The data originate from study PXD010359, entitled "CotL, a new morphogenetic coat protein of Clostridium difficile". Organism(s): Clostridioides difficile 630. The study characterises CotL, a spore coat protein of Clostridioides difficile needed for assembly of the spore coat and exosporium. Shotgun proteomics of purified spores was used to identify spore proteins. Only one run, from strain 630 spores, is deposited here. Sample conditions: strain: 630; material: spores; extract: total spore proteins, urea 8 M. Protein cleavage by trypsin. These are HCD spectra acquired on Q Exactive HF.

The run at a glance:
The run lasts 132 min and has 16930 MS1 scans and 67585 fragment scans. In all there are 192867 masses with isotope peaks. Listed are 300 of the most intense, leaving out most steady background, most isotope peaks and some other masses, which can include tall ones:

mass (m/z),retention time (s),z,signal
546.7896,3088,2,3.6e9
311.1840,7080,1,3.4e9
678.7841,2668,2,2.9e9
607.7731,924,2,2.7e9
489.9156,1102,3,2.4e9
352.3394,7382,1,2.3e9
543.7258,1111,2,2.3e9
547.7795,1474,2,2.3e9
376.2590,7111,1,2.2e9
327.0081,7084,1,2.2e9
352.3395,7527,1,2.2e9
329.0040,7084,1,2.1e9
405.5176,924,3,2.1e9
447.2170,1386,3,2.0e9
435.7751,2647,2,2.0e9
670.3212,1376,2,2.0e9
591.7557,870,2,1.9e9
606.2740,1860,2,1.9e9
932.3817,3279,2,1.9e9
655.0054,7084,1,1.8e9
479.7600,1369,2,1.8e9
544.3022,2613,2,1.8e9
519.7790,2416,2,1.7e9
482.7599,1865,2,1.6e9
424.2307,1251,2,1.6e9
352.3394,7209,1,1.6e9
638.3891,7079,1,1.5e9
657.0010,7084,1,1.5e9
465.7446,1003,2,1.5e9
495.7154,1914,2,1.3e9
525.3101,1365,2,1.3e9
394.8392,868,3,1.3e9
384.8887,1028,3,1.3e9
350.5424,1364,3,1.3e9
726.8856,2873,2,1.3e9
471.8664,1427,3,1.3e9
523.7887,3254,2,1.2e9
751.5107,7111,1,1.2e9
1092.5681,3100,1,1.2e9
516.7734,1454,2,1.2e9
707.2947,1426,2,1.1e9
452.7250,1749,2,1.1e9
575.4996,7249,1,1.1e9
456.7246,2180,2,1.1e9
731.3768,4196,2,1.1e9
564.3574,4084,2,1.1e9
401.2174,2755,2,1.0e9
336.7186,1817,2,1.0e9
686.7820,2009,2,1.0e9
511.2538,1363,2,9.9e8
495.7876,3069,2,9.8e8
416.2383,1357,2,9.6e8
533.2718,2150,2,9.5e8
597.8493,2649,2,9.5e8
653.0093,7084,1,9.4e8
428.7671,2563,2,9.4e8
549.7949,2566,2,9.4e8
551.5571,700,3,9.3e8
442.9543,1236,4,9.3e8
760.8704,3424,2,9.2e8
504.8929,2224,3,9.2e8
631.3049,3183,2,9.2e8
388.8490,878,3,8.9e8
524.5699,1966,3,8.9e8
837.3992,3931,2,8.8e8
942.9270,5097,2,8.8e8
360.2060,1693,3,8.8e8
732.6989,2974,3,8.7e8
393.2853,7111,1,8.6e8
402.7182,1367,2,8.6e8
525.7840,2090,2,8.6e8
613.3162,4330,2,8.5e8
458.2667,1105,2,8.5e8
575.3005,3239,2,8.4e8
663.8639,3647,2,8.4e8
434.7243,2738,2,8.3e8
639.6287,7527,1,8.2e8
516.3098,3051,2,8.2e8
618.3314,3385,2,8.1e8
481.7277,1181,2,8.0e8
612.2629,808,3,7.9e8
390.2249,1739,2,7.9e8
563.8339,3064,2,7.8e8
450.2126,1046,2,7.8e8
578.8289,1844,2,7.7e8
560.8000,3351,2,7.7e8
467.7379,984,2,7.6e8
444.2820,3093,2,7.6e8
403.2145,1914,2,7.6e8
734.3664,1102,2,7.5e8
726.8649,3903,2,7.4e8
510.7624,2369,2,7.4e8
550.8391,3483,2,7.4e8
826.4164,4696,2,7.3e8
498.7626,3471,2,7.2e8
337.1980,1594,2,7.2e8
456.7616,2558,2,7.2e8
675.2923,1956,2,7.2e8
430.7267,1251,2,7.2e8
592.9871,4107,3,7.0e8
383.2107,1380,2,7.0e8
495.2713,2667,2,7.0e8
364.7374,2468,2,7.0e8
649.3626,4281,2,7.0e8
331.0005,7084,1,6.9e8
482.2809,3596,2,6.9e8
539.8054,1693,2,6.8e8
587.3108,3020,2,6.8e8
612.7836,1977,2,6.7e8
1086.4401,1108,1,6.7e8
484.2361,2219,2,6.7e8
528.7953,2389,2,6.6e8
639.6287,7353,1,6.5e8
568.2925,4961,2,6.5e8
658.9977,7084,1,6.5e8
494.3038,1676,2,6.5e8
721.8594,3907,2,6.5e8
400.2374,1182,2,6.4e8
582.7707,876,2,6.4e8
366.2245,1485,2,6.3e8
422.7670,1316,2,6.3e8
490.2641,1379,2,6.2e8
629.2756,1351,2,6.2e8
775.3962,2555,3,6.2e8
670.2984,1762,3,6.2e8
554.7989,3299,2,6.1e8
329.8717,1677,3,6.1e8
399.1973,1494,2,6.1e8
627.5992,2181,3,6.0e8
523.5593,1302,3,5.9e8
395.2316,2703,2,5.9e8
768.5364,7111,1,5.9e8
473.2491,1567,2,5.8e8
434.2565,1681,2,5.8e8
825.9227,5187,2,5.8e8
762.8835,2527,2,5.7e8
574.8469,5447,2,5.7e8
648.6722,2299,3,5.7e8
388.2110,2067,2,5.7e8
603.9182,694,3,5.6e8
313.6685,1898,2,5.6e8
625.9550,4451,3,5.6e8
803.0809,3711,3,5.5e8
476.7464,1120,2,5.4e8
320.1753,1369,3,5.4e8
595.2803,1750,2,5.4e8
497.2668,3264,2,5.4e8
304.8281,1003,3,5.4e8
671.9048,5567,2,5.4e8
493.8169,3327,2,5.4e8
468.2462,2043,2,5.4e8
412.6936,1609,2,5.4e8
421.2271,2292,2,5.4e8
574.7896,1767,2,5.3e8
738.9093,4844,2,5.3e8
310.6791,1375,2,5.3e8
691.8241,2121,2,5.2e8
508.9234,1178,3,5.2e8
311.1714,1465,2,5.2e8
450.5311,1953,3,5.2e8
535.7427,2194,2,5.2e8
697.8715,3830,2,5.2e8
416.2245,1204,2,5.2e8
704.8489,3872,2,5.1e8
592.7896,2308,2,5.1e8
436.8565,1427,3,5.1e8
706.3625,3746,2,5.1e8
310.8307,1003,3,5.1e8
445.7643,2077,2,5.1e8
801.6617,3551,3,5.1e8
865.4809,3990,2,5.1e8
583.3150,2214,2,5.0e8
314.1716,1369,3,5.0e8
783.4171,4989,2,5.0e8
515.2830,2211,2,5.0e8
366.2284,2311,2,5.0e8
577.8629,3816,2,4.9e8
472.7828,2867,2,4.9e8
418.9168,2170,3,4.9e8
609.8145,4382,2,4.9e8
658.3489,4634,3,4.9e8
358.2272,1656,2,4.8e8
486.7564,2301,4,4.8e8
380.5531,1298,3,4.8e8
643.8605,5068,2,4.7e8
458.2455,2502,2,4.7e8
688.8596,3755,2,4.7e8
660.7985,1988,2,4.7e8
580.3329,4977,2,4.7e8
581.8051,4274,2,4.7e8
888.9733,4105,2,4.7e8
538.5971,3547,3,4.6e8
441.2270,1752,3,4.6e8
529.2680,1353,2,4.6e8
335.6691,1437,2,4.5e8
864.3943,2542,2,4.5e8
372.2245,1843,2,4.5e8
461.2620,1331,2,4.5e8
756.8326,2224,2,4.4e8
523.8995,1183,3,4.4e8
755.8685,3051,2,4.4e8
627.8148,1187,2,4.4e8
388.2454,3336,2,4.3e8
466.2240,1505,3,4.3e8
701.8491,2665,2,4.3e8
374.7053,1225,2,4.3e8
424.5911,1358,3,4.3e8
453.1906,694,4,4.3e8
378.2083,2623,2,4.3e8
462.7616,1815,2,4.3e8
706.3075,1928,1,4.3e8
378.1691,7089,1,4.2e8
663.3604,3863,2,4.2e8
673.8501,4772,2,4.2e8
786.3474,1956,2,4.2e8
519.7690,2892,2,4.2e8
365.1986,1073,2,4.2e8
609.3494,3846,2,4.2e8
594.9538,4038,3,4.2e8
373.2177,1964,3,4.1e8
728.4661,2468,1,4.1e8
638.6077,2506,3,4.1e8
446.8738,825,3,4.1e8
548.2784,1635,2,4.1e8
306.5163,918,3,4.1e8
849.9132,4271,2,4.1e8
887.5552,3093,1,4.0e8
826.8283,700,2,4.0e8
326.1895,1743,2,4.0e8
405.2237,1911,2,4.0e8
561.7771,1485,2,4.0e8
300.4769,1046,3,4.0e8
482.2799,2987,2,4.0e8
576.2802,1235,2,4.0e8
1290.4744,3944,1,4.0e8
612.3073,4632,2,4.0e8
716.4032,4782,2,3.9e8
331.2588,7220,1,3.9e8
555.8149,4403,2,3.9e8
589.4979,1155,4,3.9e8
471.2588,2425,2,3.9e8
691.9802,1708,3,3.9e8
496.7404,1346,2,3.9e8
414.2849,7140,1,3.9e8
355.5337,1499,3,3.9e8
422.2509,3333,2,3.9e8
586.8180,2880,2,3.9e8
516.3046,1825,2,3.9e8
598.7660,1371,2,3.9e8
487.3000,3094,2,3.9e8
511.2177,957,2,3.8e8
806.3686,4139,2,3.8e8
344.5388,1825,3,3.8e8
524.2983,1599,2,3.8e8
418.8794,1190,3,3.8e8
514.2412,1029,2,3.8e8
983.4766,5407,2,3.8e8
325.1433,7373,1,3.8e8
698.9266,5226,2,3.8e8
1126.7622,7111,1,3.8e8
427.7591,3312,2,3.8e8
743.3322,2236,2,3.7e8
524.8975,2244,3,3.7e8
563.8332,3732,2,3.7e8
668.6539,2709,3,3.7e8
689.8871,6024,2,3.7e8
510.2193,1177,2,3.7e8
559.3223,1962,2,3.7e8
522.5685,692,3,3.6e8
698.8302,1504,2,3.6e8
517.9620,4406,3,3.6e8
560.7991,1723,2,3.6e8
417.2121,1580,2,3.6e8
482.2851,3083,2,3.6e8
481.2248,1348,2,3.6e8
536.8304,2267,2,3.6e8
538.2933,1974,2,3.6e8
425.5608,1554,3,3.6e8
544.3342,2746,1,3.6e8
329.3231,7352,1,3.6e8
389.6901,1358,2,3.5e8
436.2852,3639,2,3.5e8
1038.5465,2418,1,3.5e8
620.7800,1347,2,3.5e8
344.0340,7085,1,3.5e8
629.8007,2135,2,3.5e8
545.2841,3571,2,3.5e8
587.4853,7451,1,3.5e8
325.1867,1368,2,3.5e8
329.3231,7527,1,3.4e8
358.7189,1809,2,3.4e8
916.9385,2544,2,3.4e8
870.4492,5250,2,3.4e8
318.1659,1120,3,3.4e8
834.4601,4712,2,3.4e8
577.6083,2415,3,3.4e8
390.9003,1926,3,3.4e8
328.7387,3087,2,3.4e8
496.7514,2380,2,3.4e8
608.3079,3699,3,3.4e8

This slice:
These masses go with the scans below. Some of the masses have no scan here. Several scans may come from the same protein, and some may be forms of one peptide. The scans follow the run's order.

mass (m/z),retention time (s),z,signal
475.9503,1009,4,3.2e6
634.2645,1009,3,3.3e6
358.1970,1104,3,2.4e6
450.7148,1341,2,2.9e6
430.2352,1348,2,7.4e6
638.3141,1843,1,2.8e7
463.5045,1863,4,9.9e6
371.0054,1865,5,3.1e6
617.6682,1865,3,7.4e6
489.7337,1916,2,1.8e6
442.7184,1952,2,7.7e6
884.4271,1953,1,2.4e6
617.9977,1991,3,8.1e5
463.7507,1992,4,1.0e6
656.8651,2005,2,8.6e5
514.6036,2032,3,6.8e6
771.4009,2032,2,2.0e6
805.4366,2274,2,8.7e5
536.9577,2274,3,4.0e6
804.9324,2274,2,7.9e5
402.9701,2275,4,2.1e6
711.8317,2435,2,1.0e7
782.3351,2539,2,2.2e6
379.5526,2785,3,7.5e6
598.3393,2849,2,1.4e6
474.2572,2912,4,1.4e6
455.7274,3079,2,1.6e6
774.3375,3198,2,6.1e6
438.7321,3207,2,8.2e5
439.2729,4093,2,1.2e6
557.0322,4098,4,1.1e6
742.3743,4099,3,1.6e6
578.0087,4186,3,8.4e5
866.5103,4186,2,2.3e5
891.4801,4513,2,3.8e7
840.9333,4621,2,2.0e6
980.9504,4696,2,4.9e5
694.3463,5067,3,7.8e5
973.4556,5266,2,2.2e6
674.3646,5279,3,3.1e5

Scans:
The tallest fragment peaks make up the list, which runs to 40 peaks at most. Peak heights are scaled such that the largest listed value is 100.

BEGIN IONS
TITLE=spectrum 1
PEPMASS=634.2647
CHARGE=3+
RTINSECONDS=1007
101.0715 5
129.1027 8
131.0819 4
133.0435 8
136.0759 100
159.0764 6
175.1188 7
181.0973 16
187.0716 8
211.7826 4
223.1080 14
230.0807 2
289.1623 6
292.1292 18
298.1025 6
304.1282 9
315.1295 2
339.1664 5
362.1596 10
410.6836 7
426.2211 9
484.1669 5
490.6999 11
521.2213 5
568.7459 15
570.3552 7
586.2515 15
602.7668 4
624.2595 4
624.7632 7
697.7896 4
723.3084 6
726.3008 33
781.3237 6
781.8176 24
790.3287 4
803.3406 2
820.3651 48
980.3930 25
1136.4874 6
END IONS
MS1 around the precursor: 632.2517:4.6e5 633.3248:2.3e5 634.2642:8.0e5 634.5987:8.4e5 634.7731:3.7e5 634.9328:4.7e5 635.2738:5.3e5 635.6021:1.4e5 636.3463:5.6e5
Putative peptide: ASYQGEEGVC(+57.02)PHC(+57.02)HNR
Est. probability: 0.99
Competing matches: none in contention
Labelled peaks:
175.1188 y1
289.1623 y2
426.2211 y3
586.2515 y4
723.3084 y5
362.1596 y5 2+
820.3651 y6
410.6836 y6 2+
980.3930 y7
490.6999 y7 2+
1136.4874 y9
568.7459 y9 2+
697.7896 y11 2+
726.3008 y12 2+
790.3287 y13 2+
159.0764 b2
803.3406 y6-NH3
624.2595 y10-H2O 2+
781.3237 y13-H2O 2+
781.8176 y13-NH3 2+
304.1282 b3-H2O
131.0819 a2
187.0716 int(GE)
292.1292 int(YQ)
315.1295 int(QGE)
101.0715 immonium Q
133.0435 immonium C(cam)
136.0759 immonium Y

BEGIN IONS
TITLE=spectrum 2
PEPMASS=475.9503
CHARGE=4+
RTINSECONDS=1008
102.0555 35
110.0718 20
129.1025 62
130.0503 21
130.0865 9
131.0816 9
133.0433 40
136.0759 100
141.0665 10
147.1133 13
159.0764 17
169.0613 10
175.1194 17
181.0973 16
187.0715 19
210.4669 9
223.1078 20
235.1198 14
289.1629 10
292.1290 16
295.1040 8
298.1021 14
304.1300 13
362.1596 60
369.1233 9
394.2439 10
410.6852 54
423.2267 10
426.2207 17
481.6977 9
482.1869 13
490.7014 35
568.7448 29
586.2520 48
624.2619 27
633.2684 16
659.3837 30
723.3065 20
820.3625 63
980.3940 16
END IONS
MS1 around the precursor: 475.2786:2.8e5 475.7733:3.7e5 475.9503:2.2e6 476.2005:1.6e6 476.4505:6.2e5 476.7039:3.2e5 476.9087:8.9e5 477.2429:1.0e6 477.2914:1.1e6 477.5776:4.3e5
The same neutral mass as scan 1, in a different charge state and at about the same time. The peaks in common include that scan's y4, y5, y5 2+, y6, y6 2+, y7, y7 2+ and y9 2+.
Putative peptide: ASYQGEEGVC(+57.02)PHC(+57.02)HNR
Est. probability: 0.99
Competing matches: none in contention
Labelled peaks:
175.1194 y1
289.1629 y2
426.2207 y3
586.2520 y4
723.3065 y5
362.1596 y5 2+
820.3625 y6
410.6852 y6 2+
980.3940 y7
490.7014 y7 2+
568.7448 y9 2+
633.2684 y10 2+
159.0764 b2
482.1869 y7-NH3 2+
624.2619 y10-H2O 2+
141.0665 b2-H2O
304.1300 b3-H2O
131.0816 a2
169.0613 int(GE-H2O)
187.0715 int(GE)
235.1198 int(PH)
292.1290 int(YQ)
102.0555 immonium E
110.0718 immonium H
133.0433 immonium C(cam)
136.0759 immonium Y

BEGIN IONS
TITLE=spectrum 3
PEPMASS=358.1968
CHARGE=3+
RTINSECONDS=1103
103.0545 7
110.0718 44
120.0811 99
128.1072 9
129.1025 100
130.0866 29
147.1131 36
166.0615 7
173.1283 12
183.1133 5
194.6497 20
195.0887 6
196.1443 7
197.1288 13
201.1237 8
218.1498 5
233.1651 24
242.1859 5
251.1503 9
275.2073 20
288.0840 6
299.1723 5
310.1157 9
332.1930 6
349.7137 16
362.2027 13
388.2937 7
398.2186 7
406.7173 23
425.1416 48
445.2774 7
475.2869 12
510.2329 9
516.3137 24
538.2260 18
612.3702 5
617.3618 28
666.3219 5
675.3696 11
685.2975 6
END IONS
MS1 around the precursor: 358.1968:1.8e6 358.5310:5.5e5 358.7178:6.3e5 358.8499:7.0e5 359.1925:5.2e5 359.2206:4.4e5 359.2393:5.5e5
Putative peptide: FIHGDDIKK
Est. probability: 0.99
Competing matches: none in contention
Labelled peaks:
147.1131 y1
275.2073 y2
388.2937 y3
194.6497 y3 2+
675.3696 y6
406.7173 y7 2+
398.2186 b3
685.2975 b6
129.1025 y1-H2O
130.0866 y1-NH3
233.1651 a2
195.0887 int(HG)
242.1859 int(IK)
251.1503 int(IH)
288.0840 int(GDD)
310.1157 int(HGD)
425.1416 int(HGDD)
110.0718 immonium H
120.0811 immonium F

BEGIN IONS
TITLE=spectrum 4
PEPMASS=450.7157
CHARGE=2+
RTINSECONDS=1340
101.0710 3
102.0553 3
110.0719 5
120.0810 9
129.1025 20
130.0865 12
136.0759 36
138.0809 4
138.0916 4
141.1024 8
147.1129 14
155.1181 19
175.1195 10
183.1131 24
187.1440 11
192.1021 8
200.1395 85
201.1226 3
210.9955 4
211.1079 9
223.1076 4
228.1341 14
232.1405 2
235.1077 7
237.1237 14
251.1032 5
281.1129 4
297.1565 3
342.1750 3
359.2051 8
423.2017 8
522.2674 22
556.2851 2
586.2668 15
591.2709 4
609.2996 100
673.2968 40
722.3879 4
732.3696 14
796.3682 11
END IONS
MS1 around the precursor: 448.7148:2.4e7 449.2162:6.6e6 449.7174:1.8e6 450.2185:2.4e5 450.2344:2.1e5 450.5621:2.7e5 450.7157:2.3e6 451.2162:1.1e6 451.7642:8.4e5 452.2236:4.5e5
Putative peptide: NLSYTM(+15.99)R
Est. probability: 0.98
Competing matches: none in contention
Labelled peaks:
175.1195 y1
423.2017 y3
586.2668 y4
673.2968 y5
228.1341 b2
359.2051 y3-CH4SO
522.2674 y4-CH4SO
609.2996 y5-CH4SO
722.3879 y6-CH4SO
211.1079 b2-NH3
297.1565 b3-H2O
200.1395 a2
136.0759 immonium Y

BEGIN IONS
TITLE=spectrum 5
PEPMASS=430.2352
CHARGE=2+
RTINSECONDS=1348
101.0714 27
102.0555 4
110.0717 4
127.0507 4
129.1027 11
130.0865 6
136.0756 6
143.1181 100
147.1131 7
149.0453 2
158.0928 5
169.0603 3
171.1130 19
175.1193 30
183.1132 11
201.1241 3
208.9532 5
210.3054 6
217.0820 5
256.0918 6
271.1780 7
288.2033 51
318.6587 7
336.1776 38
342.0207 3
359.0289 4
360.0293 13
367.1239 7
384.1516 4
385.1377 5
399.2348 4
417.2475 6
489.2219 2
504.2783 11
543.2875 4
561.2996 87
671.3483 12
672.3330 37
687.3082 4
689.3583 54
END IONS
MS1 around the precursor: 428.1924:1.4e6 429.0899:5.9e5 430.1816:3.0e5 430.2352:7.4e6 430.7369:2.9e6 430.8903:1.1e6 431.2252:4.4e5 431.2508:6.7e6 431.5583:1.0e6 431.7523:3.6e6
Putative peptide: GIQDWIK
Est. probability: 0.40
Competing matches: anything else 0.60
Labelled peaks:
147.1131 y1
561.2996 y4
689.3583 y5
171.1130 b2
129.1027 y1-H2O
130.0865 y1-NH3
543.2875 y4-H2O
671.3483 y5-H2O
672.3330 y5-NH3
336.1776 y5-H2O 2+
143.1181 a2
271.1780 a3
101.0714 immonium Q

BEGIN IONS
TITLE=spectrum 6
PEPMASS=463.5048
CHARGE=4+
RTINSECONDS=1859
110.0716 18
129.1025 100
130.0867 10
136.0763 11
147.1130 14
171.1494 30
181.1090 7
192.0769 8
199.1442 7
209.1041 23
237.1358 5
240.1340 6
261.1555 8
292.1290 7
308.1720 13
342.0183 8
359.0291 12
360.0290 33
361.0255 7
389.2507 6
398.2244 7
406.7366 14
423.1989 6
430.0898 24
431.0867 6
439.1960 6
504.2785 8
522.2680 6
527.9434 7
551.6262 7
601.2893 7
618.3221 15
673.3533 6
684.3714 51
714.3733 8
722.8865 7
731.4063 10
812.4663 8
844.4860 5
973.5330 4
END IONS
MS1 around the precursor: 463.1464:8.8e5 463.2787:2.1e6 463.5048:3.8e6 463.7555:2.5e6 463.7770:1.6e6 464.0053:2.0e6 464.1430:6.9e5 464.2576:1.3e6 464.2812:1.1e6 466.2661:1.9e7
Putative peptide: VVAHVDEKELLNDKNK
Est. probability: 0.99
Competing matches: none in contention
Labelled peaks:
147.1130 y1
261.1555 y2
389.2507 y3
504.2785 y4
618.3221 y5
731.4063 y6
844.4860 y7
973.5330 y8
673.3533 y11 2+
722.8865 y12 2+
527.9434 y13 3+
551.6262 y14 3+
199.1442 b2
129.1025 y1-H2O
130.0867 y1-NH3
601.2893 y5-NH3
714.3733 y6-NH3
171.1494 a2
308.1720 int(VAH)
423.1989 int(AHVD)
110.0716 immonium H

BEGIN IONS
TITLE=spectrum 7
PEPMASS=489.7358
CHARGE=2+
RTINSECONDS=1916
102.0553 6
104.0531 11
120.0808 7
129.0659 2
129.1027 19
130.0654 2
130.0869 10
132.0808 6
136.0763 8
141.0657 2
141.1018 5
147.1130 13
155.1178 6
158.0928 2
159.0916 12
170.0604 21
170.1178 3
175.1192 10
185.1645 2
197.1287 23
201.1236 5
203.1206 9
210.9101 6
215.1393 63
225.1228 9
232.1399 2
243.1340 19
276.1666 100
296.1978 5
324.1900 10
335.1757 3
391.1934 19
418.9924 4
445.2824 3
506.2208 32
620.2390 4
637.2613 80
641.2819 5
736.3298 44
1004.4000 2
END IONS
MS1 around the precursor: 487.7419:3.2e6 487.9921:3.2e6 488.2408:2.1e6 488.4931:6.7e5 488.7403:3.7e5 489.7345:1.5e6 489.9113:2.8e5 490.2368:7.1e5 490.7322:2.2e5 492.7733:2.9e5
Putative peptide: ELVMDDTR
Est. probability: 0.90
Competing matches: none in contention
Labelled peaks:
175.1192 y1
276.1666 y2
391.1934 y3
506.2208 y4
637.2613 y5
736.3298 y6
243.1340 b2
158.0928 y1-NH3
620.2390 y5-NH3
225.1228 b2-H2O
324.1900 b3-H2O
102.0553 a1
215.1393 a2
104.0531 immonium M

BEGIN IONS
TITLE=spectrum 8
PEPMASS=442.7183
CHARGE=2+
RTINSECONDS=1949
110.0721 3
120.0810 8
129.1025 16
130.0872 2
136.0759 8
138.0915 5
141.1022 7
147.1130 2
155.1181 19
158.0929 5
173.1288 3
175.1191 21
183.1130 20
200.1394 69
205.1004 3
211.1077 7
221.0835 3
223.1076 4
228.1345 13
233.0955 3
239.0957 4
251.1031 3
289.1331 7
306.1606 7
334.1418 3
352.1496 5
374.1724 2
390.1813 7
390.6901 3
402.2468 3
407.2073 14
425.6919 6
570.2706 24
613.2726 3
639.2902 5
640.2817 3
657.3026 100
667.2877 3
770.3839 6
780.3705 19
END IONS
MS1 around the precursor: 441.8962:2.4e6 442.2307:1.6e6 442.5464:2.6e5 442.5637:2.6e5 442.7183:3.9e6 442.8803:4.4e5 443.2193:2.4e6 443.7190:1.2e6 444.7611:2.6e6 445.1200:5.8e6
Against scan 4, the neutral mass is about 15.99 Da lighter. Recurring here: scan 4's b2 and y1. Shifted by that mass: that scan's y3 to 407.2073, y4 to 570.2706, y5 to 657.3026.
Putative peptide: NLSYTMR
Est. probability: 0.99
Competing matches: none in contention
Labelled peaks:
175.1191 y1
306.1606 y2
407.2073 y3
570.2706 y4
657.3026 y5
770.3839 y6
228.1345 b2
158.0929 y1-NH3
289.1331 y2-NH3
390.1813 y3-NH3
639.2902 y5-H2O
640.2817 y5-NH3
211.1077 b2-NH3
200.1394 a2
205.1004 int(TM-CO)
223.1076 int(SY-CO)
233.0955 int(TM)
251.1031 int(SY)
334.1418 int(SYT-H2O)
352.1496 int(SYT)
136.0759 immonium Y

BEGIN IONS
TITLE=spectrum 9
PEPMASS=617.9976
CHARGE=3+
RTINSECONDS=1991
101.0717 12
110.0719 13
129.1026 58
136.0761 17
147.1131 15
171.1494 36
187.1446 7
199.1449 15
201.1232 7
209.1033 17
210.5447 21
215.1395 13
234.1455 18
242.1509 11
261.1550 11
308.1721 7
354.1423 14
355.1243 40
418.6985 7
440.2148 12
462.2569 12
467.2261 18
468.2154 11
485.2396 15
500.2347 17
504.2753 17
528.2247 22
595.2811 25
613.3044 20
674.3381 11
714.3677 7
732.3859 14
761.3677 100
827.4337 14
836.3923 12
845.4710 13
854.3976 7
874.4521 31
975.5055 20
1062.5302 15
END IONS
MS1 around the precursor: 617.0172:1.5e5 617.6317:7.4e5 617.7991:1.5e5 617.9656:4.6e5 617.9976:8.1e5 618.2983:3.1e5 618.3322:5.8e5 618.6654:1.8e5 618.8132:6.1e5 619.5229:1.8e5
Compared with scan 6, the neutral mass is about 0.98 Da heavier. Shared peaks include scan 6's b2, y1, y2 and y4. Shifted by that mass: scan 6's y6 to 732.3859, y7 to 845.4710.
Putative peptide: VVAHVDEKELLN(+0.98)DKNK
Est. probability: 0.90
Competing matches: none in contention
Labelled peaks:
147.1131 y1
261.1550 y2
504.2753 y4
732.3859 y6
845.4710 y7
827.4337 y14 2+
199.1449 b2
129.1026 y1-H2O
714.3677 y6-H2O
171.1494 a2
308.1721 int(VAH)
110.0719 immonium H

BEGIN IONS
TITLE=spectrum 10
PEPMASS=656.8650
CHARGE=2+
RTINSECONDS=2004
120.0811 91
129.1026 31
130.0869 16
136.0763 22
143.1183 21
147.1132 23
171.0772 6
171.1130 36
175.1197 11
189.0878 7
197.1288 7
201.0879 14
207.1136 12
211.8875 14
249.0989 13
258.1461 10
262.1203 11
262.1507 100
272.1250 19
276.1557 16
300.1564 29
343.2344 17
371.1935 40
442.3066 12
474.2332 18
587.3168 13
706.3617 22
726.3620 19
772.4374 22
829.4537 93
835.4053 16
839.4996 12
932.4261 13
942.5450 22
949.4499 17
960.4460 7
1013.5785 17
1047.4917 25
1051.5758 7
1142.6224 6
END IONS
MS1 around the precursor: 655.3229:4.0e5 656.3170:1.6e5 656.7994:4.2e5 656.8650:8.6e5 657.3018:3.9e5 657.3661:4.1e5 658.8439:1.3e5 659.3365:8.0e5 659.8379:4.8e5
Putative peptide: VAEAIGGKIPDSR
Est. probability: 0.99
Competing matches: none in contention
Labelled peaks:
175.1197 y1
262.1507 y2
474.2332 y4
587.3168 y5
772.4374 y7
829.4537 y8
942.5450 y9
1013.5785 y10
1142.6224 y11
171.1130 b2
300.1564 b3
371.1935 b4
839.4996 b9
1051.5758 b11
143.1183 a2
201.0879 int(AE)
272.1250 int(AEA)

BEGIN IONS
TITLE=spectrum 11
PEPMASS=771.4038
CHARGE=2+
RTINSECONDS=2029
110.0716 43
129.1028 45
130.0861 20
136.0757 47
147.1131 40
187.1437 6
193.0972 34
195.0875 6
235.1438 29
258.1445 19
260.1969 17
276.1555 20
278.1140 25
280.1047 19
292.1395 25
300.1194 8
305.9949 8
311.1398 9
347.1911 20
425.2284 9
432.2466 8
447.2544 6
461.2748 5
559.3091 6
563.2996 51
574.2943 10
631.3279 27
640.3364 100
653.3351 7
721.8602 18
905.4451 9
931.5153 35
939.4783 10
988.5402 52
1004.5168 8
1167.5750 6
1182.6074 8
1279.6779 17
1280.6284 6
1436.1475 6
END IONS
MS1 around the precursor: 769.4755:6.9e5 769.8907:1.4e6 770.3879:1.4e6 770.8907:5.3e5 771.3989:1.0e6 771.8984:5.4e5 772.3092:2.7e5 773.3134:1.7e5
Putative peptide: VYPGHGPTSTLGVEK
Est. probability: 0.99
Competing matches: none in contention
Labelled peaks:
147.1131 y1
276.1555 y2
432.2466 y4
931.5153 y9
988.5402 y10
563.2996 y11 2+
1182.6074 y12
1279.6779 y13
640.3364 y13 2+
721.8602 y14 2+
1167.5750 b12
129.1028 y1-H2O
130.0861 y1-NH3
258.1445 y2-H2O
631.3279 y13-H2O 2+
235.1438 a2
195.0875 int(GH)
292.1395 int(PGH)
110.0716 immonium H
136.0757 immonium Y

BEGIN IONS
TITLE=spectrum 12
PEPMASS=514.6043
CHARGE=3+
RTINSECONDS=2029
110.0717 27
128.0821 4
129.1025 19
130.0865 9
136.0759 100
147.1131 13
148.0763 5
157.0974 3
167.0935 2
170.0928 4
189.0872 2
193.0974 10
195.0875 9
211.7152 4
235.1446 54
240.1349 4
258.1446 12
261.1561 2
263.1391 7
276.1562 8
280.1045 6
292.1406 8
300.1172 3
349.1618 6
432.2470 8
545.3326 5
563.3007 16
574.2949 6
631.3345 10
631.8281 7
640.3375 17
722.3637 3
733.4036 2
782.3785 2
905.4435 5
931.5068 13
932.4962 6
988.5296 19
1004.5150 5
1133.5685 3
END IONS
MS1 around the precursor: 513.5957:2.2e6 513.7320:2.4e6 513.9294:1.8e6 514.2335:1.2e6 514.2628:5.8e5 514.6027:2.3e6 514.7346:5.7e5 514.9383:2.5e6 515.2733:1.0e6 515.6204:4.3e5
The same neutral mass as scan 11, at another charge and at about the same time. The peaks in common include scan 11's y1, y2, y4, y9, y10, y11 2+ and y13 2+.
Putative peptide: VYPGHGPTSTLGVEK
Est. probability: 0.99
Competing matches: none in contention
Labelled peaks:
147.1131 y1
276.1562 y2
432.2470 y4
545.3326 y5
733.4036 y7
931.5068 y9
988.5296 y10
563.3007 y11 2+
640.3375 y13 2+
263.1391 b2
129.1025 y1-H2O
130.0865 y1-NH3
258.1446 y2-H2O
631.3345 y13-H2O 2+
631.8281 y13-NH3 2+
235.1446 a2
157.0974 int(GV)
167.0935 int(GH-CO)
189.0872 int(TS)
195.0875 int(GH)
292.1406 int(PGH)
349.1618 int(PGHG)
110.0717 immonium H
136.0759 immonium Y

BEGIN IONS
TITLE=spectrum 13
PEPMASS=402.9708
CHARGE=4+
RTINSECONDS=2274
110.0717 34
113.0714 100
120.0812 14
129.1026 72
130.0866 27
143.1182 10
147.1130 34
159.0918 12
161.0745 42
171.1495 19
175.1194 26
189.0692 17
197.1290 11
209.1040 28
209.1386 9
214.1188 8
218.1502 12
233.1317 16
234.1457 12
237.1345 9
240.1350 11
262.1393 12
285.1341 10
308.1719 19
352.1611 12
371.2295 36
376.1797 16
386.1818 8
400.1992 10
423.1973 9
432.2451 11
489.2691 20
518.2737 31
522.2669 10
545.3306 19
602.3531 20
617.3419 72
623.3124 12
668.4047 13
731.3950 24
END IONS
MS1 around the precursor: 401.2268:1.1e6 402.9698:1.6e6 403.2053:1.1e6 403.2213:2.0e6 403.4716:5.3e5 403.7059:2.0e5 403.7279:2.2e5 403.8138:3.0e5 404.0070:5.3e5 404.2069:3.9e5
Compared with scan 6, this peptide measures about 242.14 Da lighter. The peaks in common include that scan's y1. Moved by the same mass: that scan's y4 to 262.1393 (y2 here), y5 to 376.1797 (y3 here), y6 to 489.2691 (y4 here), y7 to 602.3531 (y5 here), y8 to 731.3950 (y6 here).
Putative peptide: VVAHVDEKELLNDK
Est. probability: 0.90
Competing matches: none in contention
Labelled peaks:
147.1130 y1
262.1393 y2
376.1797 y3
489.2691 y4
602.3531 y5
731.3950 y6
617.3419 b11 2+
129.1026 y1-H2O
130.0866 y1-NH3
171.1495 a2
308.1719 int(VAH)
352.1611 int(HVD)
371.2295 int(KEL)
423.1973 int(AHVD)
110.0717 immonium H

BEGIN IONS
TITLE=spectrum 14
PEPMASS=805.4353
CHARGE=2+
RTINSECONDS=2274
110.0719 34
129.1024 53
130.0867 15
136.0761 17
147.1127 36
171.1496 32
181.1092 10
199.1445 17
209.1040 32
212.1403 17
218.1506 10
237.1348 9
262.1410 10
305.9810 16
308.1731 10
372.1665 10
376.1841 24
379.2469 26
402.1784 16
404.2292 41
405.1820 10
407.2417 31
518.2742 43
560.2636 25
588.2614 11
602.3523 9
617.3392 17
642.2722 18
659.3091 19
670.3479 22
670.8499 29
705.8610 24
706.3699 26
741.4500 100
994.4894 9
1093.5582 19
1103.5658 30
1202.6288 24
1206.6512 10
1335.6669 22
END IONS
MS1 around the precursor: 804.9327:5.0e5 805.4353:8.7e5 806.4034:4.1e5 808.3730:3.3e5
Putative peptide: VVAHVDEKELLNDK at M+1
Est. probability: 0.99
Competing matches: none in contention
Labelled peaks:
147.1127 y1
262.1410 y2
376.1841 y3
602.3523 y5
1103.5658 y9
1202.6288 y10
670.3479 y11 2+
705.8610 y12 2+
199.1445 b2
407.2417 b4
129.1024 y1-H2O
130.0867 y1-NH3
171.1496 a2
379.2469 a4
308.1731 int(VAH)
110.0719 immonium H
670.8499 y11 2+ isotope

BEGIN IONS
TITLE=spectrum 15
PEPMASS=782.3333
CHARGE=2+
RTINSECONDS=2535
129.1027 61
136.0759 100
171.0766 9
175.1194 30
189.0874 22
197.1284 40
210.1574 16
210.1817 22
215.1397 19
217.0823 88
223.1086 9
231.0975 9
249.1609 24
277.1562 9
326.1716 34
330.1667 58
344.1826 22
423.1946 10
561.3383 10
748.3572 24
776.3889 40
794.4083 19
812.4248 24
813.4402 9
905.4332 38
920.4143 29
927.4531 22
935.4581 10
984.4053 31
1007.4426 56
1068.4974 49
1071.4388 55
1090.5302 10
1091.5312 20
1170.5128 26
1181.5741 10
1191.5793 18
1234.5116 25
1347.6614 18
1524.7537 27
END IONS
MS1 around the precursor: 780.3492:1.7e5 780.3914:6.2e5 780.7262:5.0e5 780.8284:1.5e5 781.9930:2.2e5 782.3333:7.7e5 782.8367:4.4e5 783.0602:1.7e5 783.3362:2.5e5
Putative peptide: TDLYSGDFNQM(+15.99)EK
Est. probability: 0.90
Competing matches: none in contention
Labelled peaks:
423.1946 y3
984.4053 y8
1071.4388 y9
1234.5116 y10
217.0823 b2
330.1667 b3
129.1027 y1-H2O
920.4143 y8-CH4SO
1007.4426 y9-CH4SO
1170.5128 y10-CH4SO
189.0874 a2
136.0759 immonium Y

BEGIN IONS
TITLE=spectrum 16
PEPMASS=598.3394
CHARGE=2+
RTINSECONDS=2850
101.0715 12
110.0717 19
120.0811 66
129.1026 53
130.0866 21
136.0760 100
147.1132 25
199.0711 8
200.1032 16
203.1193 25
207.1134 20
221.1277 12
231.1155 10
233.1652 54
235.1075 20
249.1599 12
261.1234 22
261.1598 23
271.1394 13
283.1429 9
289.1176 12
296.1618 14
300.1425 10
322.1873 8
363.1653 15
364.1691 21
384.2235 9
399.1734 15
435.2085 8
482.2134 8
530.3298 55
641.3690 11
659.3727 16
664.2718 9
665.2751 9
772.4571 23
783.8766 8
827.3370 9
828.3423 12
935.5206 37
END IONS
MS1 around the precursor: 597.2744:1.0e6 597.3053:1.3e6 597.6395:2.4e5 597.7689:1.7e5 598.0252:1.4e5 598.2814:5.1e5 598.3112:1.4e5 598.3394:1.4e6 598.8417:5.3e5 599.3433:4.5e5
Putative peptide: LFYLEPGTKK
Est. probability: 0.65
Competing matches: LFYIEPGTKK 0.30
Leucine and isoleucine cannot be told apart here.
Labelled peaks for the leading candidate:
147.1132 y1
530.3298 y5
659.3727 y6
772.4571 y7
935.5206 y8
261.1598 b2
129.1026 y1-H2O
130.0866 y1-NH3
233.1652 a2
384.2235 int(PGTK)
120.0811 immonium F
136.0760 immonium Y

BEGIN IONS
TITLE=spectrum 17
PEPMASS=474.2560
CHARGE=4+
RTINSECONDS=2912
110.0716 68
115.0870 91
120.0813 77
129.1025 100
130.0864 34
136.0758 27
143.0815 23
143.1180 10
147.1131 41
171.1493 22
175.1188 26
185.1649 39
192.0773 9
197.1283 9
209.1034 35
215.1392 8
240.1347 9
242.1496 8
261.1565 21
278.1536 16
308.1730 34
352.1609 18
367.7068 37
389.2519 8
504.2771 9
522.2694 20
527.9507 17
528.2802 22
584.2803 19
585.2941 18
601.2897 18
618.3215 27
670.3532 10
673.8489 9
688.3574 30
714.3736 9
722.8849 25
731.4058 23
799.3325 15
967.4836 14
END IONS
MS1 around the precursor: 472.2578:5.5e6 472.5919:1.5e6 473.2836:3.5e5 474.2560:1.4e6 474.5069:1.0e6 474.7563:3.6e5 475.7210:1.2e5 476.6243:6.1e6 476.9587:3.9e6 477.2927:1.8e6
Compared with scan 6, this peptide measures about 43.00 Da heavier. The peaks in common include that scan's y1, y2, y3, y4, y5, y6, y12 2+ and y13 3+. Moved by the same mass: that scan's b2 to 242.1496.
Putative peptide: (+43.01)-VVAHVDEKELLNDKNK
Est. probability: 0.90
Competing matches: none in contention
Labelled peaks:
147.1131 y1
261.1565 y2
389.2519 y3
504.2771 y4
618.3215 y5
731.4058 y6
722.8849 y12 2+
527.9507 y13 3+
143.0815 b1
242.1496 b2
129.1025 y1-H2O
130.0864 y1-NH3
601.2897 y5-NH3
714.3736 y6-NH3
115.0870 a1
209.1034 int(AH)
308.1730 int(VAH)
352.1609 int(HVD)
110.0716 immonium H
528.2802 y13 3+ isotope

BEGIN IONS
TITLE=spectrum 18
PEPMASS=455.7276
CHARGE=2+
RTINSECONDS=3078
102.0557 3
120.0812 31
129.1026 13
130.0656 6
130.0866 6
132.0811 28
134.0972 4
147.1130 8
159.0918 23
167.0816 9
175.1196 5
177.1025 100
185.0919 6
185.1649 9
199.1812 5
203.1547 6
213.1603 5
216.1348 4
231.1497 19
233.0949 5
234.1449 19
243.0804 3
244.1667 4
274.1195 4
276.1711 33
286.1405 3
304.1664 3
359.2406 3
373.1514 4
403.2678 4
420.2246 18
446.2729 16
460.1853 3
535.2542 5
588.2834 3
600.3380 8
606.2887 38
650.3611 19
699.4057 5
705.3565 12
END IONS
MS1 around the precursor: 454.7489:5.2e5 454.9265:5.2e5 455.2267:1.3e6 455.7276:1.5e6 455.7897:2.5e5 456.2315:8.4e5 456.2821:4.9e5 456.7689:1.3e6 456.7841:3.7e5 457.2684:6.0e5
Putative peptide: EMGFSALR
Est. probability: 0.80
Competing matches: anything else 0.20
Labelled peaks:
175.1196 y1
359.2406 y3
446.2729 y4
650.3611 y6
243.0804 b2-H2O
102.0557 a1
233.0949 a2
120.0812 immonium F

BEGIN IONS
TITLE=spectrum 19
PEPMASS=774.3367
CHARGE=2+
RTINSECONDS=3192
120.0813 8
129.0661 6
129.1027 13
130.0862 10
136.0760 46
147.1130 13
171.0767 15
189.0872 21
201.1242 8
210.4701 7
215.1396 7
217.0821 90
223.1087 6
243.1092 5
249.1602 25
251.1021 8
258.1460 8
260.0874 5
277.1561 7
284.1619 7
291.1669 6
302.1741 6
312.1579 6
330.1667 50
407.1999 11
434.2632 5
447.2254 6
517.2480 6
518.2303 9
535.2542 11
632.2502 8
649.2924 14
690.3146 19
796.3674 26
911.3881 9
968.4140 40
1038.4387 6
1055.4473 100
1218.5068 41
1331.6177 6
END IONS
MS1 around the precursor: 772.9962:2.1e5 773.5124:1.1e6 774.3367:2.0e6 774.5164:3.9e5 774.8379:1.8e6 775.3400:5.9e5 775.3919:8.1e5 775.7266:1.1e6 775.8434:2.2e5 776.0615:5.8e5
Against scan 15, this peptide measures about 15.99 Da lighter. Recurring here: that scan's b2 and b3. Shifted by that mass: scan 15's y3 to 407.1999, y8 to 968.4140, y9 to 1055.4473, y10 to 1218.5068.
Putative peptide: TDLYSGDFNQMEK
Est. probability: 0.99
Competing matches: none in contention
Labelled peaks:
147.1130 y1
407.1999 y3
535.2542 y4
649.2924 y5
796.3674 y6
911.3881 y7
968.4140 y8
1055.4473 y9
1218.5068 y10
217.0821 b2
330.1667 b3
129.1027 y1-H2O
130.0862 y1-NH3
258.1460 y2-H2O
517.2480 y4-H2O
518.2303 y4-NH3
312.1579 b3-H2O
189.0872 a2
302.1741 a3
223.1087 int(YS-CO)
243.1092 int(NQ)
249.1602 int(LY-CO)
251.1021 int(YS)
260.0874 int(SGD)
277.1561 int(LY)
120.0813 immonium F
136.0760 immonium Y

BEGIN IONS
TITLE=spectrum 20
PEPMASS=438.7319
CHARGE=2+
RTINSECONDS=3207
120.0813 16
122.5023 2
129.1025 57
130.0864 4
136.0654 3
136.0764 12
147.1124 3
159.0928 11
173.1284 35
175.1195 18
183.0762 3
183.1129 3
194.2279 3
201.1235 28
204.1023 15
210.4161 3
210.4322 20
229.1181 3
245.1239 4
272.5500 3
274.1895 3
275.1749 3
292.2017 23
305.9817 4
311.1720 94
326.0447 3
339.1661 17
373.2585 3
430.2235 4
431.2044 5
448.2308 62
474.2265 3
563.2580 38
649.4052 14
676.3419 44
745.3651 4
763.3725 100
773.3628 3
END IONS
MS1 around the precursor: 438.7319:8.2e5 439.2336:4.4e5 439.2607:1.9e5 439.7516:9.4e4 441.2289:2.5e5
Putative peptide: ISIDWSR
Est. probability: 0.99
Competing matches: none in contention
Labelled peaks:
175.1195 y1
448.2308 y3
563.2580 y4
676.3419 y5
763.3725 y6
201.1235 b2
245.1239 y2-NH3
431.2044 y3-NH3
745.3651 y6-H2O
183.1129 b2-H2O
173.1284 a2
430.2235 precursor-NH3 2+
229.1181 int(ID)
159.0928 immonium W

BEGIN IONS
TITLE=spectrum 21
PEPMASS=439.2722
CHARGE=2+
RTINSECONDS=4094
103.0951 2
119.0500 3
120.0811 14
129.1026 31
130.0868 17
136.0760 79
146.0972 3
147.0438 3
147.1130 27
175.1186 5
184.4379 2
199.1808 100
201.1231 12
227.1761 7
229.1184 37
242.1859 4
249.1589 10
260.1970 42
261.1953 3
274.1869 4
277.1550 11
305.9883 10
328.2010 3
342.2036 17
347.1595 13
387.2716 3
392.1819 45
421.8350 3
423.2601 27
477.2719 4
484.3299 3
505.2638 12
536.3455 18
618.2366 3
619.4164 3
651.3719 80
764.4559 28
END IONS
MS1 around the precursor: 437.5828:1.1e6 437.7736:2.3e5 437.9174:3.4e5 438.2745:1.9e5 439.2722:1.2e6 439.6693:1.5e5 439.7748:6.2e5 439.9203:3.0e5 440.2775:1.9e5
Putative peptide: LIDLYLK
Est. probability: 0.95
Competing matches: none in contention
Labelled peaks:
147.1130 y1
260.1970 y2
423.2601 y3
536.3455 y4
651.3719 y5
764.4559 y6
227.1761 b2
342.2036 b3
129.1026 y1-H2O
130.0868 y1-NH3
242.1859 y2-H2O
199.1808 a2
201.1231 int(ID-CO)
229.1184 int(ID)
249.1589 int(LY-CO)
277.1550 int(LY)
392.1819 int(DLY)
505.2638 int(IDLY)
136.0760 immonium Y

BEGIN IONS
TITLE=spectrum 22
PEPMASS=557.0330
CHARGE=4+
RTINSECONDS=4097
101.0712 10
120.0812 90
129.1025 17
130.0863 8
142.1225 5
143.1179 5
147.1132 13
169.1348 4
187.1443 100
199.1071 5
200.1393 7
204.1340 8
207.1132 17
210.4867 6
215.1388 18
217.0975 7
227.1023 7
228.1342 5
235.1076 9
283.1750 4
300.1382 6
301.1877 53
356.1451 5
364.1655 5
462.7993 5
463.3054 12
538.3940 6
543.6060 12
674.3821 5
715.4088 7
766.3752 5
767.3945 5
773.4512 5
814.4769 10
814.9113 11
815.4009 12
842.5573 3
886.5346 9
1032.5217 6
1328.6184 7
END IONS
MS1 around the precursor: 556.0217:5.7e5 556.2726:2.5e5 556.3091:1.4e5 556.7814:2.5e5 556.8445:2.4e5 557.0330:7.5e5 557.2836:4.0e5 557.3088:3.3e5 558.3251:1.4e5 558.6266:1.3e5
Putative peptide: TIFSFPEEQLGHAHDTLPGK at M+1
Est. probability: 0.90
Competing matches: none in contention
Labelled peaks:
147.1132 y1
204.1340 y2
301.1877 y3
767.3945 y7
1032.5217 y10
766.3752 y14 2+
814.9113 y15 2+
543.6060 y15 3+
215.1388 b2
129.1025 y1-H2O
130.0863 y1-NH3
283.1750 y3-H2O
187.1443 a2
199.1071 int(PE-CO)
207.1132 int(FS-CO)
217.0975 int(FS-H2O)
227.1023 int(PE)
235.1076 int(FS)
356.1451 int(PEE)
101.0712 immonium Q
120.0812 immonium F

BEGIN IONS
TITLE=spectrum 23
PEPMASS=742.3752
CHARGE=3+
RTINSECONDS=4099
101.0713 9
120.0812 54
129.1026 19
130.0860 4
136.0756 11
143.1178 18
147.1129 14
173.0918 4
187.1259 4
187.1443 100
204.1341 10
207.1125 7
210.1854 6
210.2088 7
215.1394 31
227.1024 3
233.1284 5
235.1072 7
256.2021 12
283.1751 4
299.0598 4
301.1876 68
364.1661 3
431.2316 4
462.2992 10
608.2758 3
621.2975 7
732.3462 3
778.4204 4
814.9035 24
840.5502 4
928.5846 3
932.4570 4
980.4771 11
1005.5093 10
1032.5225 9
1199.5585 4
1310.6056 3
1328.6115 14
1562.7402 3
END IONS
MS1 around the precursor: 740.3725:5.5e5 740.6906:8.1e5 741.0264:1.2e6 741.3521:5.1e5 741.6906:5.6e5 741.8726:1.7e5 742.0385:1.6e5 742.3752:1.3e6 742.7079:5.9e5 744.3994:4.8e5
Putative peptide: TIFSFPEEQLGHAHDTLPGK at M+1
Est. probability: 0.90
Competing matches: none in contention
Labelled peaks:
147.1129 y1
204.1341 y2
301.1876 y3
1032.5225 y10
814.9035 y15 2+
215.1394 b2
129.1026 y1-H2O
130.0860 y1-NH3
283.1751 y3-H2O
431.2316 b4-H2O
187.1443 a2
207.1125 int(FS-CO)
227.1024 int(PE)
235.1072 int(FS)
101.0713 immonium Q
120.0812 immonium F

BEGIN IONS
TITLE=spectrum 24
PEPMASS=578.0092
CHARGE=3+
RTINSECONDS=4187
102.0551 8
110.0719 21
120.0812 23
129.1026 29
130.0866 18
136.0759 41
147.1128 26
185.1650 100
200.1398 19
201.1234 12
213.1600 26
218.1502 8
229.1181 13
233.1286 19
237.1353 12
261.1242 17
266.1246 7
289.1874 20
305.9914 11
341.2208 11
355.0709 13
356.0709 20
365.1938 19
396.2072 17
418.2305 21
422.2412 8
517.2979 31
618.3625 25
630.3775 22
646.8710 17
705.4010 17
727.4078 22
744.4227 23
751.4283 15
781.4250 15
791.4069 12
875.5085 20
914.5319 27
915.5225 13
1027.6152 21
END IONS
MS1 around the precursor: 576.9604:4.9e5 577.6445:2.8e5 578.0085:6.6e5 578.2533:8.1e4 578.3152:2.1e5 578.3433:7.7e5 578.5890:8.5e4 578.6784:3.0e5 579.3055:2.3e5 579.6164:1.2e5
Putative peptide: LVQVHQIGLNIVEAAK
Est. probability: 0.99
Competing matches: none in contention
Labelled peaks:
147.1128 y1
218.1502 y2
289.1874 y3
418.2305 y4
517.2979 y5
630.3775 y6
744.4227 y7
914.5319 y9
1027.6152 y10
646.8710 y12 2+
213.1600 b2
341.2208 b3
705.4010 b6
875.5085 b8
129.1026 y1-H2O
130.0866 y1-NH3
200.1398 y2-H2O
201.1234 y2-NH3
751.4283 y14-H2O 2+
185.1650 a2
229.1181 int(VE)
237.1353 int(VH)
266.1246 int(HQ)
365.1938 int(QVH)
102.0551 immonium E
110.0719 immonium H

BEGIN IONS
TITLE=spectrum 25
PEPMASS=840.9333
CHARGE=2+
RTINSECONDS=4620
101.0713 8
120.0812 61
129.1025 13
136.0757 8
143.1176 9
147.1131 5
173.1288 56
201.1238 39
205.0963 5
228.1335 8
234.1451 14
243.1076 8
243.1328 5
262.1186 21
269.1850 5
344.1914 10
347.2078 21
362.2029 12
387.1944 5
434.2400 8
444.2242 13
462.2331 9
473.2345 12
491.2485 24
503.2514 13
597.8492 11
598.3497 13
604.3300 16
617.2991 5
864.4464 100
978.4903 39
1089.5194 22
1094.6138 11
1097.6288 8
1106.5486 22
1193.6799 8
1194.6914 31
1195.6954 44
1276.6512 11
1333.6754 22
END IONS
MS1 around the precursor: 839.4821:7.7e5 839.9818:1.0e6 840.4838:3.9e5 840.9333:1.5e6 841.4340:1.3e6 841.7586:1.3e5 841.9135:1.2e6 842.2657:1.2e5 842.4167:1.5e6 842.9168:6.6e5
Putative peptide: SLFGGIQNPYLEQSK
Est. probability: 0.99
Competing matches: none in contention
Labelled peaks:
147.1131 y1
234.1451 y2
362.2029 y3
491.2485 y4
604.3300 y5
864.4464 y7
978.4903 y8
1106.5486 y9
1276.6512 y11
1333.6754 y12
201.1238 b2
462.2331 b5
129.1025 y1-H2O
344.1914 y3-H2O
473.2345 y4-H2O
1089.5194 y9-NH3
444.2242 b5-H2O
173.1288 a2
434.2400 a5
205.0963 int(FG)
228.1335 int(GGI)
243.1076 int(QN)
243.1328 int(LE)
262.1186 int(FGG)
503.2514 int(PYLE)
101.0713 immonium Q
120.0812 immonium F
136.0757 immonium Y

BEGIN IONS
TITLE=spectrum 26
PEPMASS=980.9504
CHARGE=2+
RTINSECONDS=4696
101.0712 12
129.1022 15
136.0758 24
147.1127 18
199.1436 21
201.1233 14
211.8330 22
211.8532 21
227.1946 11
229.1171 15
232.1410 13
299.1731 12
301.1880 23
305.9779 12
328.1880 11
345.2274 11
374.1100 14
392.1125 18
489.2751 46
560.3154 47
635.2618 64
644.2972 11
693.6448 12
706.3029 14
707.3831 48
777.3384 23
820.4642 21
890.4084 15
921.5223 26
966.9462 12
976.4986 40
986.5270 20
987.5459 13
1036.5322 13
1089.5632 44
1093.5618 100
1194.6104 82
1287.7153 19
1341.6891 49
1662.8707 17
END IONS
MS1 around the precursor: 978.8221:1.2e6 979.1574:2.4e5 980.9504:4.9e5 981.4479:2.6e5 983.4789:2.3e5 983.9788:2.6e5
Putative peptide: VEDEM(+15.99)FTGDTLFAGSIGR
Est. probability: 0.99
Competing matches: none in contention
Labelled peaks:
232.1410 y2
345.2274 y3
489.2751 y5
560.3154 y6
707.3831 y7
820.4642 y8
921.5223 y9
1036.5322 y10
1093.5618 y11
1194.6104 y12
1341.6891 y13
229.1171 b2
201.1233 a2
392.1125 int(DEM(+15.99))

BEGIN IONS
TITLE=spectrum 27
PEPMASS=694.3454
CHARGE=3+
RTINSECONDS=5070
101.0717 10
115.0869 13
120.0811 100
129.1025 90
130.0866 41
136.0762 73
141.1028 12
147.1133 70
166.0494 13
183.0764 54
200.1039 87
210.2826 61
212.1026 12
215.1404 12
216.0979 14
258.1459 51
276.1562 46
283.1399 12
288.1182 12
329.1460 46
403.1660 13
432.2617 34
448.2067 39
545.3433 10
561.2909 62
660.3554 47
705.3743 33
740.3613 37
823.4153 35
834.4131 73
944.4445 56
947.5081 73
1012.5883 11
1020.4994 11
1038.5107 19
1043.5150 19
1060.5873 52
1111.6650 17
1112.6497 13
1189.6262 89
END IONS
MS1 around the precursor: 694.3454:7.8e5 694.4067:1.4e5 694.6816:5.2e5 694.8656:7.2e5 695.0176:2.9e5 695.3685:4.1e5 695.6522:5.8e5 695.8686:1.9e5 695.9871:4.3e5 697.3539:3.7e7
Putative peptide: KFVDSYFGVNTYVLGDEK
Est. probability: 0.99
Competing matches: none in contention
Labelled peaks:
147.1133 y1
276.1562 y2
448.2067 y4
561.2909 y5
660.3554 y6
823.4153 y7
1038.5107 y9
740.3613 b6
944.4445 b8
1043.5150 b9
129.1025 y1-H2O
130.0866 y1-NH3
258.1459 y2-H2O
1020.4994 y9-H2O
216.0979 int(NT)
120.0811 immonium F
136.0762 immonium Y
Likely interfering peptide: AQELLEC(+57.02)LWVK, 2+, precursor 694.87. Ions: b2 200.1039, b3 329.1460, y3 432.2617, y4 545.3433, y5 705.3743, y6 834.4131, y7 947.5081, y8 1060.5873, y9 1189.6262

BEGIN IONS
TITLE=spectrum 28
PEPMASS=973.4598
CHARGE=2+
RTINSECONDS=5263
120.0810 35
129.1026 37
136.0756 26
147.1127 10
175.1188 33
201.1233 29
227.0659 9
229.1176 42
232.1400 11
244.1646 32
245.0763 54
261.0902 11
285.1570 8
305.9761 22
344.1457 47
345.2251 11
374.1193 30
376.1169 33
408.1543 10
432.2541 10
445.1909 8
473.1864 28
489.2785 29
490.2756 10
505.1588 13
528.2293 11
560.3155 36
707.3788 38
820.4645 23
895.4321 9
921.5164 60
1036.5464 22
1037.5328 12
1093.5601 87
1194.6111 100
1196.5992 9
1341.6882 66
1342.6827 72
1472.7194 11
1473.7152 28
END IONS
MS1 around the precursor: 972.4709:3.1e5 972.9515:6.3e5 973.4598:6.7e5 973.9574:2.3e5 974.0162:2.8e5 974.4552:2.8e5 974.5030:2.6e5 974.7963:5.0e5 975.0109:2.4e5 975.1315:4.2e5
Putative peptide: VEDEMFTGDTLFAGSIGR at M+1
Est. probability: 0.99
Competing matches: none in contention
Labelled peaks:
175.1188 y1
232.1400 y2
345.2251 y3
432.2541 y4
489.2785 y5
560.3155 y6
707.3788 y7
820.4645 y8
921.5164 y9
1036.5464 y10
1093.5601 y11
1194.6111 y12
1341.6882 y13
1472.7194 y14
229.1176 b2
344.1457 b3
473.1864 b4
201.1233 a2
445.1909 a4
227.0659 int(ED-H2O)
245.0763 int(ED)
261.0902 int(EM)
374.1193 int(EDE)
376.1169 int(DEM)
505.1588 int(EDEM)
120.0810 immonium F
1342.6827 y13 isotope
1473.7152 y14 isotope

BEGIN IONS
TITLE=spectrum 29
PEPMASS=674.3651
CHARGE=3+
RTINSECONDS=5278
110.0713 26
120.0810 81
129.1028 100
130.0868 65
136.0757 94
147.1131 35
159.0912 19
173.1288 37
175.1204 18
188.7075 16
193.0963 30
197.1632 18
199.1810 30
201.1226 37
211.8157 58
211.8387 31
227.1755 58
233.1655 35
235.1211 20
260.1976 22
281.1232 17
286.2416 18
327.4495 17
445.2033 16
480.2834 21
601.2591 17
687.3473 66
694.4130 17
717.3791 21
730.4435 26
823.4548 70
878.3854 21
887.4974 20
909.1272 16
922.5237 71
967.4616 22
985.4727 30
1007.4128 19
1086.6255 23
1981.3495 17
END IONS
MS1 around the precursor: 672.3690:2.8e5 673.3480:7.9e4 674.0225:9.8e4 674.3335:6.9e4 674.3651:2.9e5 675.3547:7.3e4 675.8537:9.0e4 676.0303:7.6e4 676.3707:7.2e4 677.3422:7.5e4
Putative peptide: KC(+57.02)AVIDPGGSLVETLSFVK at M+1
Est. probability: 0.90
Competing matches: none in contention
Labelled peaks:
147.1131 y1
480.2834 y4
694.4130 y6
823.4548 y7
922.5237 y8
687.3473 b6
985.4727 b10
129.1028 y1-H2O
130.0868 y1-NH3
967.4616 b10-H2O
120.0810 immonium F

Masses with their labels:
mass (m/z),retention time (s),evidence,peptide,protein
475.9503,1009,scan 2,ASYQGEEGVC(+57.02)PHC(+57.02)HNR,NADPH-dependent FMN reductase (Q181N8)
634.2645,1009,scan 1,ASYQGEEGVC(+57.02)PHC(+57.02)HNR,NADPH-dependent FMN reductase (Q181N8)
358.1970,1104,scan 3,FIHGDDIKK,NADPH-dependent FMN reductase (Q181N8)
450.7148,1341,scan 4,NLSYTM(+15.99)R,Hydrolase beta-lactamase-like (Q183H6)
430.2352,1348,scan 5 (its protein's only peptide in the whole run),GIQDWIK (only a guess),"Uncharacterized protein (A0A9X8RLH5), if the peptide is right (rests on one peptide)"
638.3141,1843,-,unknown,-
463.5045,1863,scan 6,VVAHVDEKELLNDKNK,Hydrolase beta-lactamase-like (Q183H6)
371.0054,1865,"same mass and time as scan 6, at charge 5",VVAHVDEKELLNDKNK,Hydrolase beta-lactamase-like (Q183H6)
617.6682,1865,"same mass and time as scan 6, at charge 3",VVAHVDEKELLNDKNK,Hydrolase beta-lactamase-like (Q183H6)
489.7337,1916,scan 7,ELVMDDTR,NADPH-dependent FMN reductase (Q181N8)
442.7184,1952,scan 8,NLSYTMR,Hydrolase beta-lactamase-like (Q183H6)
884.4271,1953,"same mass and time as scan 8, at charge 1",NLSYTMR,Hydrolase beta-lactamase-like (Q183H6)
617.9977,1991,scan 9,VVAHVDEKELLN(+0.98)DKNK,Hydrolase beta-lactamase-like (Q183H6)
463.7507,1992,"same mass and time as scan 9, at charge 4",VVAHVDEKELLN(+0.98)DKNK,Hydrolase beta-lactamase-like (Q183H6)
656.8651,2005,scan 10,VAEAIGGKIPDSR,NADPH-dependent FMN reductase (Q181N8)
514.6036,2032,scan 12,VYPGHGPTSTLGVEK,Hydrolase beta-lactamase-like (Q183H6)
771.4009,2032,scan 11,VYPGHGPTSTLGVEK,Hydrolase beta-lactamase-like (Q183H6)
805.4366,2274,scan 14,VVAHVDEKELLNDK at M+1,Hydrolase beta-lactamase-like (Q183H6)
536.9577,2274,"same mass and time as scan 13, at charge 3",VVAHVDEKELLNDK,Hydrolase beta-lactamase-like (Q183H6)
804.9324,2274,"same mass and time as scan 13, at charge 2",VVAHVDEKELLNDK,Hydrolase beta-lactamase-like (Q183H6)
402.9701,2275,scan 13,VVAHVDEKELLNDK,Hydrolase beta-lactamase-like (Q183H6)
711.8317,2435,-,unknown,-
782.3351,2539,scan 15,TDLYSGDFNQM(+15.99)EK,Hydrolase beta-lactamase-like (Q183H6)
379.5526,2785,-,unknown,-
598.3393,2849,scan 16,LFYLEPGTKK (I or L uncertain),NADPH-dependent FMN reductase (Q181N8)
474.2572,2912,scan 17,(+43.01)-VVAHVDEKELLNDKNK,Hydrolase beta-lactamase-like (Q183H6)
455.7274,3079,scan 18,EMGFSALR (uncertain),"bglA4, if the peptide is right"
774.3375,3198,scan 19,TDLYSGDFNQMEK,Hydrolase beta-lactamase-like (Q183H6)
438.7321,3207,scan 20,ISIDWSR,bglA4
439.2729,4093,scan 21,LIDLYLK,bglA4
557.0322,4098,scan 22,TIFSFPEEQLGHAHDTLPGK at M+1,NADPH-dependent FMN reductase (Q181N8)
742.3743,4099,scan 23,TIFSFPEEQLGHAHDTLPGK at M+1,NADPH-dependent FMN reductase (Q181N8)
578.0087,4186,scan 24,LVQVHQIGLNIVEAAK,NADPH-dependent FMN reductase (Q181N8)
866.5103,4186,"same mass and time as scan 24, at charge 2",LVQVHQIGLNIVEAAK,NADPH-dependent FMN reductase (Q181N8)
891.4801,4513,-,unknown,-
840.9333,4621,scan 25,SLFGGIQNPYLEQSK,bglA4
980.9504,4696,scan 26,VEDEM(+15.99)FTGDTLFAGSIGR,Hydrolase beta-lactamase-like (Q183H6)
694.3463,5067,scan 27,KFVDSYFGVNTYVLGDEK,Hydrolase beta-lactamase-like (Q183H6)
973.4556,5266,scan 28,VEDEMFTGDTLFAGSIGR at M+1,Hydrolase beta-lactamase-like (Q183H6)
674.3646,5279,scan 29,KC(+57.02)AVIDPGGSLVETLSFVK at M+1,Hydrolase beta-lactamase-like (Q183H6)

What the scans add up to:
- Scans 1, 2, 3, 7, 10, 16, 22, 23 and 24: 7 peptides of NADPH-dependent FMN reductase (CD630_36370, Q181N8). These scans cover residues 122-134, 181-204, 209-234 and 253-281 of its 319 residues.
- Scans 4, 6, 8, 9, 11, 12, 13, 14, 15, 17, 19, 26, 27, 28 and 29: 8 peptides of Hydrolase beta-lactamase-like (CD630_27420, Q183H6). These scans cover residues 5-22, 25-43, 76-98, 140-170 and 184-198 of its 204 residues.
- Scans 20, 21 and 25: 3 peptides of 6-phospho-beta-glucosidase, bglA4 (bglA4, Q184V1). These scans cover residues 85-91, 148-154 and 330-344 of its 484 residues. Scan 18 may belong here too.